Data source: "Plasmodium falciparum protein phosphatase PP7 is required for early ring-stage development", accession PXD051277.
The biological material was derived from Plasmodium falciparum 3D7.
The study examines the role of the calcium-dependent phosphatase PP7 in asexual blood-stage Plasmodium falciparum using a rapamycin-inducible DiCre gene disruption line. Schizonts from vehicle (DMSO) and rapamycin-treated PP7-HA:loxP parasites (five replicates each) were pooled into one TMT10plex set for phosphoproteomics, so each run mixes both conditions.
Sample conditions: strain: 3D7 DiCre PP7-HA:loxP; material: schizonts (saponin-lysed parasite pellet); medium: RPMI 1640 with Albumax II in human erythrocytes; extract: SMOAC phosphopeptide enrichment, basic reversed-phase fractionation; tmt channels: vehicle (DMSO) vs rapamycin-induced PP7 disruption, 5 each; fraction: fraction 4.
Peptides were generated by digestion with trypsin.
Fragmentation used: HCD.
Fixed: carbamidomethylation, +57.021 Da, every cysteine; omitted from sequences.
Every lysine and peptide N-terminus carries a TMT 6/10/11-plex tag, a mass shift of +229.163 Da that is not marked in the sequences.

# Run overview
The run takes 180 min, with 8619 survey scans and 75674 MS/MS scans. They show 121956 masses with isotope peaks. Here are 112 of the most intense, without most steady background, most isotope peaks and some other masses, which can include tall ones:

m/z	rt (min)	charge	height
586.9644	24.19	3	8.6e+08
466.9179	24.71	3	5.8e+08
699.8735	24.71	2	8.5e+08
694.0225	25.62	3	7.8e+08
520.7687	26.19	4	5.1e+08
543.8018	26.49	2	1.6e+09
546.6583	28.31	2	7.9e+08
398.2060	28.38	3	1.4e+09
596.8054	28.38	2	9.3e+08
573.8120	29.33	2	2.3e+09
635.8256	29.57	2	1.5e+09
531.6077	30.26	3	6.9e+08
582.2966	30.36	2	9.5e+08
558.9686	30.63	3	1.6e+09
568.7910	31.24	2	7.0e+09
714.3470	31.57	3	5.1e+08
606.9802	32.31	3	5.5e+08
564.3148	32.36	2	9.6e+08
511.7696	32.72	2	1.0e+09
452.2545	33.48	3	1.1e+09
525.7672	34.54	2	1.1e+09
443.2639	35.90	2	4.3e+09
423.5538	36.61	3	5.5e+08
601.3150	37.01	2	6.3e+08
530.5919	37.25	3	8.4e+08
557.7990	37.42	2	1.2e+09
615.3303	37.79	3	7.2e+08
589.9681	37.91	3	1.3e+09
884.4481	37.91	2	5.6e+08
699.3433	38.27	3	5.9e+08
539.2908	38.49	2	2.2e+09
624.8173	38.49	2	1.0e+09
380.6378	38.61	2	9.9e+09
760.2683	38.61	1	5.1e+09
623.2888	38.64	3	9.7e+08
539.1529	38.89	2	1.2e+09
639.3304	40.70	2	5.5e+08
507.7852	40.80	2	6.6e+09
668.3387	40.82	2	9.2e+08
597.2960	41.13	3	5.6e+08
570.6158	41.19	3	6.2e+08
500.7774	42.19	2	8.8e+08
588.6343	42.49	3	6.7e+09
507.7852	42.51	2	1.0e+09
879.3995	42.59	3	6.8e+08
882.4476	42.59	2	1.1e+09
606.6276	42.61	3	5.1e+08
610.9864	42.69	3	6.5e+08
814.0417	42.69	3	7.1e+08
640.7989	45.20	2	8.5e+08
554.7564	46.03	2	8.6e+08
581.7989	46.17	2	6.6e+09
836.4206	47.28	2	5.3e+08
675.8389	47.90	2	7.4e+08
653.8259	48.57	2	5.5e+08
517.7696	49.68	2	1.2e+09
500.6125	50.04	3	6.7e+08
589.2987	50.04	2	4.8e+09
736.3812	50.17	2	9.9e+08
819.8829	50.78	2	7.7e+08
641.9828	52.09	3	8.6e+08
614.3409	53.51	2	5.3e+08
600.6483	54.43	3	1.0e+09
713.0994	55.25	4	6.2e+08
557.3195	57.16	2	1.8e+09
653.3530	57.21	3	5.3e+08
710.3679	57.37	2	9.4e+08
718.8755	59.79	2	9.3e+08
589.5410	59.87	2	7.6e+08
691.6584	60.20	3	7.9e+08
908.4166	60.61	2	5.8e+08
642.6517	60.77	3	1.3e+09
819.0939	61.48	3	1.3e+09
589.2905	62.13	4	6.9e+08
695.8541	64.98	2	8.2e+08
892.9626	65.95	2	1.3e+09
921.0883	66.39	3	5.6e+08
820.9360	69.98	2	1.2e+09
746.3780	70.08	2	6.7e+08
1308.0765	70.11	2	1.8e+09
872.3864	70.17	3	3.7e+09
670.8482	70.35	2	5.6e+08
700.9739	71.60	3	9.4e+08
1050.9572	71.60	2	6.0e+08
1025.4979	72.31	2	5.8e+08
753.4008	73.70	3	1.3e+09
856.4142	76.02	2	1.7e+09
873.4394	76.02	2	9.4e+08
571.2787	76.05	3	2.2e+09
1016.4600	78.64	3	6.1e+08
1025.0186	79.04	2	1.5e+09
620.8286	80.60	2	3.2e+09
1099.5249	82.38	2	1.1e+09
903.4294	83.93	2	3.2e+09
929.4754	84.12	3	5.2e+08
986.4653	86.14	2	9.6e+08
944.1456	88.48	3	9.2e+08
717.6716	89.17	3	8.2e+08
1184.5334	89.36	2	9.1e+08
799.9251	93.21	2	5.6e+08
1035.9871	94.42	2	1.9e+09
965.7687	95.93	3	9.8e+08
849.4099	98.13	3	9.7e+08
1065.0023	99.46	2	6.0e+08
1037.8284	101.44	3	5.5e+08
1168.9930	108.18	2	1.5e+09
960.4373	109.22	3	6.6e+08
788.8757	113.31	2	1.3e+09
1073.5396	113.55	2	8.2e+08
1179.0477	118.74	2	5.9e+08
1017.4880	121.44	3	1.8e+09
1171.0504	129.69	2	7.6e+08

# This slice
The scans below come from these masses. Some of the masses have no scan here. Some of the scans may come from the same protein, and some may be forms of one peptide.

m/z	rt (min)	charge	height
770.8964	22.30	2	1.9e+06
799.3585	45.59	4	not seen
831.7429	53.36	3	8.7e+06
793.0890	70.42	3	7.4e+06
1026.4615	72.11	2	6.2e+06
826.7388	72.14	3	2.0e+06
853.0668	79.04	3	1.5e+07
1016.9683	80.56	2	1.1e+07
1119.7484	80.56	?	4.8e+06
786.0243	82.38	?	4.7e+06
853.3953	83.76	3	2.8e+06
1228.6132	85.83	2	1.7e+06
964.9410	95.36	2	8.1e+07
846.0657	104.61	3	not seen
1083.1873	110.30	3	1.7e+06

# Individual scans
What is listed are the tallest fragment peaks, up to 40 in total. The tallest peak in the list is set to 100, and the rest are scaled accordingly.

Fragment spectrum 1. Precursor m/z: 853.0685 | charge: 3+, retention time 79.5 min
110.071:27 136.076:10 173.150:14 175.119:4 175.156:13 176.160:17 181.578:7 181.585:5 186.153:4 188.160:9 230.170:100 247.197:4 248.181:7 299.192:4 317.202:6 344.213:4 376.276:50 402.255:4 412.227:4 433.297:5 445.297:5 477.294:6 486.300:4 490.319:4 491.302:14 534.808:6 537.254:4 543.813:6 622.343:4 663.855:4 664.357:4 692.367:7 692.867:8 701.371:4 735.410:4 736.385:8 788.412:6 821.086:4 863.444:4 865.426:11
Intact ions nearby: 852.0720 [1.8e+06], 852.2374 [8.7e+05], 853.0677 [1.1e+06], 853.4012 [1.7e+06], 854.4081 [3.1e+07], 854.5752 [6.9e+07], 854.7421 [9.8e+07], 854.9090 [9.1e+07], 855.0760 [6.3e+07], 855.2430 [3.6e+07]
Interpretation: SKS(ph)LDDS(ph)NGGIENMDK
Match confidence: medium
Not ruled out: S(ph)KSLDDS(ph)NGGIENMDK (very low)
The site of the modification is ambiguous.
Assigned peaks (top candidate): intact tag = 230.17 | y1 = 376.28 | y2 = 491.30 | y5 = 865.43 | y4 = 736.39 | b6-H3PO4²⁺ = 543.81 | b1 = 317.20 | y3 = 622.34 | b5-H3PO4²⁺ = 486.30 | b3-H2O²⁺ = 412.23

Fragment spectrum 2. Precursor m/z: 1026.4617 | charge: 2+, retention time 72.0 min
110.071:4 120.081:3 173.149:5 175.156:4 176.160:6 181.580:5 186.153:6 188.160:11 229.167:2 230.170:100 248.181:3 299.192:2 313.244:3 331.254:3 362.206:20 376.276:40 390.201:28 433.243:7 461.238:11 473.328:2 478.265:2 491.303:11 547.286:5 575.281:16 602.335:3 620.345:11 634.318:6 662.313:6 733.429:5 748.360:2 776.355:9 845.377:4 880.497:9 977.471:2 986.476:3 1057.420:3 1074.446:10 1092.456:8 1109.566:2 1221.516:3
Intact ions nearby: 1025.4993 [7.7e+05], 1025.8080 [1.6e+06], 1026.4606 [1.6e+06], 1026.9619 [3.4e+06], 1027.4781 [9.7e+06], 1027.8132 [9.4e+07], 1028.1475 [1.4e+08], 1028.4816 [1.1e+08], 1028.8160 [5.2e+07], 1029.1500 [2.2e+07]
Interpretation: CANSNS(ph)NDFIEDK
Match confidence: high
Not ruled out: -
Assigned peaks: intact tag = 230.17 | y1 = 376.28 | b1 = 390.20 | a1 = 362.21 | b3 = 575.28 | y2 = 491.30 | y3 = 620.35 | b2 = 461.24 | b8-H3PO4 = 1074.45 | y5 = 880.50 | b5 = 776.36 | a2 = 433.24 | b4 = 662.31 | a4 = 634.32 | y4 = 733.43 | a3 = 547.29 | b6-H3PO4 = 845.38 | b9-H3PO4 = 1221.52 | y3-H2O = 602.34 | imm(F) = 120.08 | precursor-H3PO4²⁺ = 977.47 | y7 = 1109.57 | a5 = 748.36

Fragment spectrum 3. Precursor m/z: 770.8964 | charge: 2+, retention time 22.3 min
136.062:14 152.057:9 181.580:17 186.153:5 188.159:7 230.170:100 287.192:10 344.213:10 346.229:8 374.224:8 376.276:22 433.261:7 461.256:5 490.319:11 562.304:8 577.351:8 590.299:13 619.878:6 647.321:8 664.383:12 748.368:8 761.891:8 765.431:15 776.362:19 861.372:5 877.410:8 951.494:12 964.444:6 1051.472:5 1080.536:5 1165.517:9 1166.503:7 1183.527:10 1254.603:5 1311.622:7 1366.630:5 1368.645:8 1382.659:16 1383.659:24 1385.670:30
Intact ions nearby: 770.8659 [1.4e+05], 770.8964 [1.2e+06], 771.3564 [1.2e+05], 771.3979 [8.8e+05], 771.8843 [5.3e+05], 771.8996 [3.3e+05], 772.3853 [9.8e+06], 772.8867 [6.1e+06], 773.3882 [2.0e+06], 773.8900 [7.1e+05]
Interpretation: GSSEGETSSNK
Match confidence: high
Not ruled out: -
Assigned peaks: intact tag = 230.17 | y1 = 376.28 | b6 = 776.36 | y5 = 765.43 | b4 = 590.30 | y7 = 951.49 | y4 = 664.38 | y2 = 490.32 | b1 = 287.19 | b10 = 1165.52 | b2 = 374.22 | a4 = 562.30 | a6 = 748.37 | precursor-H2O²⁺ = 761.89 | b5 = 647.32 | y3 = 577.35 | b7 = 877.41 | a2 = 346.23 | a3 = 433.26 | b8 = 964.44 | b9 = 1051.47 | b3 = 461.26 | y10 = 1254.60 | y8 = 1080.54

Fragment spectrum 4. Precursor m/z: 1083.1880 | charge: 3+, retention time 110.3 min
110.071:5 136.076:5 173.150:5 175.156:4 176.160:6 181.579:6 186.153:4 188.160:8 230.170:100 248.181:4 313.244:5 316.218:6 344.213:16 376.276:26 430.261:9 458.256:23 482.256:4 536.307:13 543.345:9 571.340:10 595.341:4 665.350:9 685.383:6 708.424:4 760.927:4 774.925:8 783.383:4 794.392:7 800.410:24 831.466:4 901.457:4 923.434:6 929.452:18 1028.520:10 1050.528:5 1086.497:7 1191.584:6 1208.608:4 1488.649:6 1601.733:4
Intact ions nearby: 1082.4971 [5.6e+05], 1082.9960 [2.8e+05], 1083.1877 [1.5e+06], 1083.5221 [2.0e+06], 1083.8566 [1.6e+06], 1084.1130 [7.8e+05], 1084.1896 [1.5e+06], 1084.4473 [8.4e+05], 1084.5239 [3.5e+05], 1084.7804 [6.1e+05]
Interpretation: NNINDEVYKLGS(ph)FEYEEECK
Match confidence: high
Not ruled out: -
Assigned peaks: intact tag = 230.17 | y1 = 376.28 | b5 = 800.41 | b2 = 458.26 | b6 = 929.45 | b1 = 344.21 | y2 = 536.31 | b7 = 1028.52 | b3 = 571.34 | a3 = 543.35 | y3 = 665.35 | a2 = 430.26 | b9²⁺ = 774.93 | y4 = 794.39 | y6 = 1086.50 | y10-H3PO4 = 1488.65 | y5 = 923.43 | b8 = 1191.58 | b4 = 685.38 | a1 = 316.22 | imm(Y) = 136.08 | precursor-H3PO4³⁺ = 1050.53 | y11-H3PO4 = 1601.73 | b5-NH3 = 783.38 | a6 = 901.46 | b10²⁺ = 831.47

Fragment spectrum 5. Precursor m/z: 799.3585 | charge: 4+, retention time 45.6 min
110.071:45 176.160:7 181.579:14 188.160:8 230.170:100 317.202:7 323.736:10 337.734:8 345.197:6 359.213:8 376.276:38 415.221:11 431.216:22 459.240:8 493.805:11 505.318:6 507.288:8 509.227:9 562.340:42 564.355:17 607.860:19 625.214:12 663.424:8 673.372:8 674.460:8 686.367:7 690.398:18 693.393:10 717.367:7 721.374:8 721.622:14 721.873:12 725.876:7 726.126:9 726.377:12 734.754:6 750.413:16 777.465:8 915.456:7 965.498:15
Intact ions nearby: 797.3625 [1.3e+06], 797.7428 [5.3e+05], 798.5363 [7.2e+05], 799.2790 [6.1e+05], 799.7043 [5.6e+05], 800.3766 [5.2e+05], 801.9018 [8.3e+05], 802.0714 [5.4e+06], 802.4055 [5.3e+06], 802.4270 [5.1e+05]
Interpretation: SKPSQLDGNNHS(ph)ETS(ph)S(ph)HQGEK
Match confidence: very low
Not ruled out: SKPSQLDGNNHS(ph)ET(ph)S(ph)SHQGEK (very low); SKPSQLDGNNHSET(ph)S(ph)S(ph)HQGEK (very low); SKPSQLDGNNHS(ph)ET(ph)SS(ph)HQGEK (very low)
The site of the modification is ambiguous.
Assigned peaks (top candidate): intact tag = 230.17 | imm(H) = 110.07 | y3 = 562.34 | y1 = 376.28 | b7²⁺ = 607.86 | y4 = 690.40 | b10²⁺ = 750.41 | b5²⁺ = 493.81 | b9²⁺ = 693.39 | b2 = 674.46 | b2²⁺ = 337.73 | y4-NH3 = 673.37 | b1 = 317.20 | y2 = 505.32

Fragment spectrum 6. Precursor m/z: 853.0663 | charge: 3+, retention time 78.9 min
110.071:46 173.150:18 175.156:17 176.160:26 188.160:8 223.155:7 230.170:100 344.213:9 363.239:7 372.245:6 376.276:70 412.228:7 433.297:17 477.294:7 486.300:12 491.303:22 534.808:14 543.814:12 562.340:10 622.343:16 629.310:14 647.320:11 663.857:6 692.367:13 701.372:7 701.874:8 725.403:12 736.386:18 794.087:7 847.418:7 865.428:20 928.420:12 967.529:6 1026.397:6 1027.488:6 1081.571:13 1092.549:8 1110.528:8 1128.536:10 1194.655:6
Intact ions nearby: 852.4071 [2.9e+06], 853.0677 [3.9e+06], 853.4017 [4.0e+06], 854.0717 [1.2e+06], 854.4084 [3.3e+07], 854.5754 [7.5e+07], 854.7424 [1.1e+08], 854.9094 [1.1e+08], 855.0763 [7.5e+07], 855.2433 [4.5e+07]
Interpretation: S(ph)KSLDDS(ph)NGGIENMDK
Match confidence: low
Not ruled out: SKS(ph)LDDS(ph)NGGIENMDK (low)
The site of the modification is ambiguous.
Assigned peaks (top candidate): intact tag = 230.17 | y1 = 376.28 | y2 = 491.30 | y5 = 865.43 | y4 = 736.39 | y3 = 622.34 | b5-H3PO4²⁺ = 486.30 | b6-H3PO4²⁺ = 543.81 | y8 = 1092.55 | y5-H2O = 847.42 | b3-H2O²⁺ = 412.23 | b3-H3PO4²⁺ = 372.25

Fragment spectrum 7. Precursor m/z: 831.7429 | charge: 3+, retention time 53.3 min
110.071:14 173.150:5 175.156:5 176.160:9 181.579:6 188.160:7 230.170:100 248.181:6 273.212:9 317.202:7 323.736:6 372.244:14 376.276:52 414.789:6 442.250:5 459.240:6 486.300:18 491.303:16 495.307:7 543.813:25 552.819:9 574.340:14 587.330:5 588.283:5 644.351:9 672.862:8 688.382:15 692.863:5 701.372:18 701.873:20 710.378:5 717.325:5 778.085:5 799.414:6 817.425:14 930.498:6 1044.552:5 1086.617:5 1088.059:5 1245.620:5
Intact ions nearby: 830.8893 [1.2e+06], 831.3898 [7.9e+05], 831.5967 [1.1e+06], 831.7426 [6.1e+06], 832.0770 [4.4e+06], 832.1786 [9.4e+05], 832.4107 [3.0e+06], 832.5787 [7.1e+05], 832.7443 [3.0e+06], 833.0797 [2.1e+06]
Interpretation: SKS(ph)LDDSNGGIENM(ox)DK
Match confidence: fairly high
Not ruled out: -
Assigned peaks: intact tag = 230.17 | y1 = 376.28 | b6-H3PO4²⁺ = 543.81 | b10-H3PO4²⁺ M+1 = 701.87 | b5-H3PO4²⁺ = 486.30 | b10-H3PO4²⁺ = 701.37 | y2 = 491.30 | y4-CH4SO = 688.38 | y3-CH4SO = 574.34 | b3-H3PO4²⁺ = 372.24 | y5-CH4SO = 817.43 | b8-H3PO4²⁺ = 644.35 | b9-H3PO4²⁺ = 672.86 | b1 = 317.20 | y10-CH4SO = 1245.62 | y8-CH4SO = 1044.55 | b6-H3PO4 = 1086.62 | b7-H3PO4²⁺ = 587.33

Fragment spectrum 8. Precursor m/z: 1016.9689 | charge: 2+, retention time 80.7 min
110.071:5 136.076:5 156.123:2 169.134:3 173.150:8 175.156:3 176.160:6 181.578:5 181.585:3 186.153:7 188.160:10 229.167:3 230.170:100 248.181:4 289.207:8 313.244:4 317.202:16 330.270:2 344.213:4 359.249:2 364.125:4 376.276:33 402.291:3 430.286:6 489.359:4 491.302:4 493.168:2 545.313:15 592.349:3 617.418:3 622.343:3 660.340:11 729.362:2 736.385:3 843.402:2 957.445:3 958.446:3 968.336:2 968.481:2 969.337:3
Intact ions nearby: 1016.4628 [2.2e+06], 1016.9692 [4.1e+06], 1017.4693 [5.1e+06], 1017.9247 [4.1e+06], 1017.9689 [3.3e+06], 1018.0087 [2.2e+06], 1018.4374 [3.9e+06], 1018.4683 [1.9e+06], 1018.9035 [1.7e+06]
Compared with scan 7, this peptide measures about 460.28 Da lighter. Recurring here: scan 7's b1, y1 and y2.
Interpretation: SLDDS(ph)NGGIENMDK
Match confidence: high
Not ruled out: -
Assigned peaks: intact tag = 230.17 | y1 = 376.28 | b1 = 317.20 | b3 = 545.31 | b4 = 660.34 | a1 = 289.21 | b2 = 430.29 | y2 = 491.30 | a2 = 402.29 | y4 = 736.39 | b8-H3PO4 M+1 = 958.45 | y3 = 622.34 | b8-H3PO4 = 957.45 | b6-H3PO4 = 843.40 | y1-NH3 = 359.25 | b5-H3PO4 = 729.36

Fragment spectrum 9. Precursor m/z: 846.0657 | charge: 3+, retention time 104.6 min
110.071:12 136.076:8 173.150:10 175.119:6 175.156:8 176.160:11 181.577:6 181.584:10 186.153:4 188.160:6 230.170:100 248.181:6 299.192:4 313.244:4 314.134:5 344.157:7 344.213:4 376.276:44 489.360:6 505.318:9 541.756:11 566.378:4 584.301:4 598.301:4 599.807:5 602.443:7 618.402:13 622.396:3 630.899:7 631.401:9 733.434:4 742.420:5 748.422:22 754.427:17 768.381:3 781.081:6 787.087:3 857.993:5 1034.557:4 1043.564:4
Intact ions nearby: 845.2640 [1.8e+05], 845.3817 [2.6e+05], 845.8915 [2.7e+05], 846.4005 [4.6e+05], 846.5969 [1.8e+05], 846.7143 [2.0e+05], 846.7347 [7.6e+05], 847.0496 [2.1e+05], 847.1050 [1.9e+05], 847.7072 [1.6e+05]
Interpretation: S(ph)TES(ph)S(ph)TVDEKGDIIK
Match confidence: very low
Not ruled out: S(ph)TESS(ph)T(ph)VDEKGDIIK (very low); S(ph)TES(ph)ST(ph)VDEKGDIIK (very low); S(ph)T(ph)ESS(ph)TVDEKGDIIK (very low)
The site of the modification is ambiguous.
Assigned peaks (top candidate): intact tag = 230.17 | y1 = 376.28 | y7²⁺ M+1 = 631.40 | y3 = 602.44 | y7²⁺ = 630.90 | y2 = 489.36 | y6²⁺ = 566.38

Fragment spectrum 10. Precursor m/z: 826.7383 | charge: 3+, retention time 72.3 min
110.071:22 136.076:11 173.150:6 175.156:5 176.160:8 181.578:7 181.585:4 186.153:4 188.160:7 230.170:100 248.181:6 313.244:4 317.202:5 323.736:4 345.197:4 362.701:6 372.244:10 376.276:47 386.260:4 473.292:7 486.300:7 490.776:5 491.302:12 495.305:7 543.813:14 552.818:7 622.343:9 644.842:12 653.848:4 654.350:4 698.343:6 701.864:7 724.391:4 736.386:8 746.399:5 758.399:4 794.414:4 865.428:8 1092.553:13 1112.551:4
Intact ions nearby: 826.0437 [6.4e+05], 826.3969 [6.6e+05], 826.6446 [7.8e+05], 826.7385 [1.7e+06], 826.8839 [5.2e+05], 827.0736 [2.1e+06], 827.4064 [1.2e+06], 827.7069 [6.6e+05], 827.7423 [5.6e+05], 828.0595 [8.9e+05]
Against scan 7, this peptide measures about 15.01 Da lighter. Recurring here: scan 7's b1, y1 and y2.
Interpretation: SKSLDDS(ph)N(deam)GGIENMDK
Match confidence: fairly high
Not ruled out: -
Assigned peaks: intact tag = 230.17 | y1 = 376.28 | b6-H2O²⁺ = 543.81 | y8 = 1092.55 | y2 = 491.30 | b8-H3PO4²⁺ = 644.84 | b3-H2O²⁺ = 372.24 | y3 = 622.34 | y4 = 736.39 | y5 = 865.43 | b5-H2O²⁺ = 486.30 | y2-H2O = 473.29 | b10-H3PO4²⁺ = 701.86 | b5²⁺ = 495.31 | b6²⁺ = 552.82 | b1 = 317.20 | b11-H3PO4²⁺ = 758.40

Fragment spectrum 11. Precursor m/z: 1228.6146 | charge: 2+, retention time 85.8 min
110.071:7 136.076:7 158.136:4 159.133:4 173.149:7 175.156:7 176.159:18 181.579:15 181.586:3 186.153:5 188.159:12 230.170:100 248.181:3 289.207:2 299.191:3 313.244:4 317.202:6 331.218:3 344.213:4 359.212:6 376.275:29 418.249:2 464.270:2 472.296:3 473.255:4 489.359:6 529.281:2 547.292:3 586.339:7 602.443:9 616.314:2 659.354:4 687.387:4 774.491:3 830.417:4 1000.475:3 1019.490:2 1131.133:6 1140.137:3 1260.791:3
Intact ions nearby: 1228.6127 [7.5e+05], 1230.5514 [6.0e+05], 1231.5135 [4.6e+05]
Interpretation: STES(ph)S(ph)TVDEKGDIIK
Match confidence: low
Not ruled out: STES(ph)ST(ph)VDEKGDIIK (very low); STESS(ph)T(ph)VDEKGDIIK (very low)
The site of the modification is ambiguous.
Assigned peaks (top candidate): intact tag = 230.17 | y1 = 376.28 | y3 = 602.44 | y2 = 489.36 | b1 = 317.20 | internal-DEKG = 659.35 | y5 = 774.49 | y7 = 1260.79 | b3 = 547.29 | b4-H3PO4 = 616.31 | a1 = 289.21 | b3-H2O = 529.28 | b2 = 418.25

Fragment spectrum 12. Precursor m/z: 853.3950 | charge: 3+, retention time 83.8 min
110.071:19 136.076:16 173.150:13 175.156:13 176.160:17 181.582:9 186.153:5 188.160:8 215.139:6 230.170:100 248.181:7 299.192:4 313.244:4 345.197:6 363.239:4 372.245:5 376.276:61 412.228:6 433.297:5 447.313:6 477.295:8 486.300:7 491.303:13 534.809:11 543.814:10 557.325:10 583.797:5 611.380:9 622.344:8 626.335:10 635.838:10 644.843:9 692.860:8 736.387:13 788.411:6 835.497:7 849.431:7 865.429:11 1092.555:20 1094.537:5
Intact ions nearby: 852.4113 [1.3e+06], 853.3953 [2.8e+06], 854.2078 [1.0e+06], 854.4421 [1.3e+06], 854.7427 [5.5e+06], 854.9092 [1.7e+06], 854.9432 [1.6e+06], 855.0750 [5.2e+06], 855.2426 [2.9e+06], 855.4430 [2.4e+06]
Relative to scan 10, the neutral mass is about 79.97 Da heavier. Shared peaks include that scan's y1, y2, y3, y4, y5 and y8.
Interpretation: SKS(ph)LDDS(ph)N(deam)GGIENMDK
Match confidence: fairly high
Not ruled out: -
Assigned peaks: intact tag = 230.17 | y1 = 376.28 | y8 = 1092.56 | y2 = 491.30 | y4 = 736.39 | y5 = 865.43 | b6-H3PO4²⁺ = 543.81 | y3 = 622.34 | b5-H3PO4²⁺ = 486.30 | b3-H2O²⁺ = 412.23 | b3-H3PO4²⁺ = 372.25 | b6-H2O²⁺ = 583.80

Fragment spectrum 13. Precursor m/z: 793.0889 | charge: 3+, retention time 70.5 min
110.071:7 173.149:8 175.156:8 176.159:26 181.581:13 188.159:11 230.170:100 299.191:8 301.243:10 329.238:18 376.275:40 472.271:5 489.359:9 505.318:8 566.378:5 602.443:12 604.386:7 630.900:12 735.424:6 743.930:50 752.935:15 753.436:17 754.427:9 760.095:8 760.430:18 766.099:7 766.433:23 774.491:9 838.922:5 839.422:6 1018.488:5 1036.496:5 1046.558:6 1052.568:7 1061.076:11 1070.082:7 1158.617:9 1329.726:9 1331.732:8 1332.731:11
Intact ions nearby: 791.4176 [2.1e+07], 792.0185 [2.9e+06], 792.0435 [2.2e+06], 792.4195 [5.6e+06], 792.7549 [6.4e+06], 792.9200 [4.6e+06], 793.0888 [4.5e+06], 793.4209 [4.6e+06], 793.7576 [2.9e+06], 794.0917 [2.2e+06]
Interpretation: S(ph)TESSTVDEKGDIIK as its M+1 isotope
Match confidence: low
Not ruled out: STES(ph)STVDEKGDIIK as its M+1 isotope (very low); STESS(ph)TVDEKGDIIK as its M+1 isotope (very low); ST(ph)ESSTVDEKGDIIK as its M+1 isotope (very low)
The site of the modification is ambiguous.
Assigned peaks (top candidate): intact tag = 230.17 | y1 = 376.28 | precursor-H3PO4³⁺ M+1 = 760.43 | y7²⁺ = 630.90 | y3 = 602.44 | y2 = 489.36 | y5 = 774.49 | precursor-H3PO4³⁺ = 760.10 | b12-H3PO4²⁺ M+1 = 839.42 | y6²⁺ = 566.38 | b8-H3PO4 = 1018.49 | b12-H3PO4²⁺ = 838.92

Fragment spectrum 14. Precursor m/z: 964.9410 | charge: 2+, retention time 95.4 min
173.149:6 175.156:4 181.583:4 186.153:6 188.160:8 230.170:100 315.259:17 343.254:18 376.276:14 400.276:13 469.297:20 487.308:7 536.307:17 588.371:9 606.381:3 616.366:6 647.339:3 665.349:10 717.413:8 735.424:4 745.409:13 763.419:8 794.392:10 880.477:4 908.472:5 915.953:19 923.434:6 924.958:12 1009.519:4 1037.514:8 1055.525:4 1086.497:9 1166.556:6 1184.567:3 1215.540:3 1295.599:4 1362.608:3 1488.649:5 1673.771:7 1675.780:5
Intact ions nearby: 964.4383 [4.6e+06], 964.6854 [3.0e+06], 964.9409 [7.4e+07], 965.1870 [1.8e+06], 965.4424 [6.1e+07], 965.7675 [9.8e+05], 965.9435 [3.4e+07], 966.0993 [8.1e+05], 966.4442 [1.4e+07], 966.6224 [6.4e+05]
Relative to scan 4, this peptide measures about 1318.67 Da lighter. Shared peaks include scan 4's y1, y2, y3, y4, y5 and y6.
Interpretation: LGS(ph)FEYEEECK
Match confidence: high
Not ruled out: -
Assigned peaks: intact tag = 230.17 | b3-H3PO4 = 469.30 | precursor-H3PO4²⁺ = 915.95 | b1 = 343.25 | y2 = 536.31 | a1 = 315.26 | y1 = 376.28 | b2 = 400.28 | b5-H3PO4 = 745.41 | y3 = 665.35 | y4 = 794.39 | y6 = 1086.50 | b7-H3PO4 = 1037.51 | b4-H3PO4 = 616.37 | b8-H3PO4 = 1166.56 | y5 = 923.43 | y10-H3PO4 = 1488.65 | b6-H3PO4 = 908.47 | b9-H3PO4 = 1295.60 | y7 = 1215.54 | y3-H2O = 647.34 | y8 = 1362.61

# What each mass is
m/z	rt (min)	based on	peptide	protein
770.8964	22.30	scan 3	GSSEGETSSNK	EMP1-trafficking protein (Q8IK15)
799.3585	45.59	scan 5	SKPSQLDGNNHS(ph)ETS(ph)S(ph)HQGEK (site uncertain)	EMP1-trafficking protein (Q8IK15)
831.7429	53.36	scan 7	SKS(ph)LDDSNGGIENM(ox)DK	Phosphatidate cytidylyltransferase (Q8ILZ6)
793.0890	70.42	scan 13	S(ph)TESSTVDEKGDIIK as its M+1 isotope (site uncertain)	Phosphatidate cytidylyltransferase (Q8ILZ6)
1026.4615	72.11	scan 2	CANSNS(ph)NDFIEDK	Phosphatidate cytidylyltransferase (Q8ILZ6)
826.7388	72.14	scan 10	SKSLDDS(ph)N(deam)GGIENMDK	Phosphatidate cytidylyltransferase (Q8ILZ6)
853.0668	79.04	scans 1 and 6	SKS(ph)LDDS(ph)NGGIENMDK (site uncertain)	Phosphatidate cytidylyltransferase (Q8ILZ6)
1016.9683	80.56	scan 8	SLDDS(ph)NGGIENMDK	Phosphatidate cytidylyltransferase (Q8ILZ6)
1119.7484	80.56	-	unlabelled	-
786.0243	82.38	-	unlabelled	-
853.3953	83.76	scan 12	SKS(ph)LDDS(ph)N(deam)GGIENMDK	Phosphatidate cytidylyltransferase (Q8ILZ6)
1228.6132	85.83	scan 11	STES(ph)S(ph)TVDEKGDIIK (site uncertain)	Phosphatidate cytidylyltransferase (Q8ILZ6)
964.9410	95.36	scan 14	LGS(ph)FEYEEECK	Phosphatidate cytidylyltransferase (Q8ILZ6)
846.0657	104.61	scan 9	S(ph)TES(ph)S(ph)TVDEKGDIIK (only a guess)	Phosphatidate cytidylyltransferase (Q8ILZ6), if the peptide is right
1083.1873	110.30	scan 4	NNINDEVYKLGS(ph)FEYEEECK	Phosphatidate cytidylyltransferase (Q8ILZ6)

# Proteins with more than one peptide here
- Scans 1, 2, 4, 6, 7, 8, 10, 11, 12, 13 and 14: 6 peptides of Phosphatidate cytidylyltransferase (PF3D7_1409900, Q8ILZ6). These scans cover residues 13-25, 35-49, 54-69 and 143-162 of its 667 residues. Scan 9 may belong here too.
- Scans 3 and 5: 2 peptides of EMP1-trafficking protein (PF3D7_1002100, Q8IK15). These scans cover residues 200-220 and 398-408 of its 631 residues.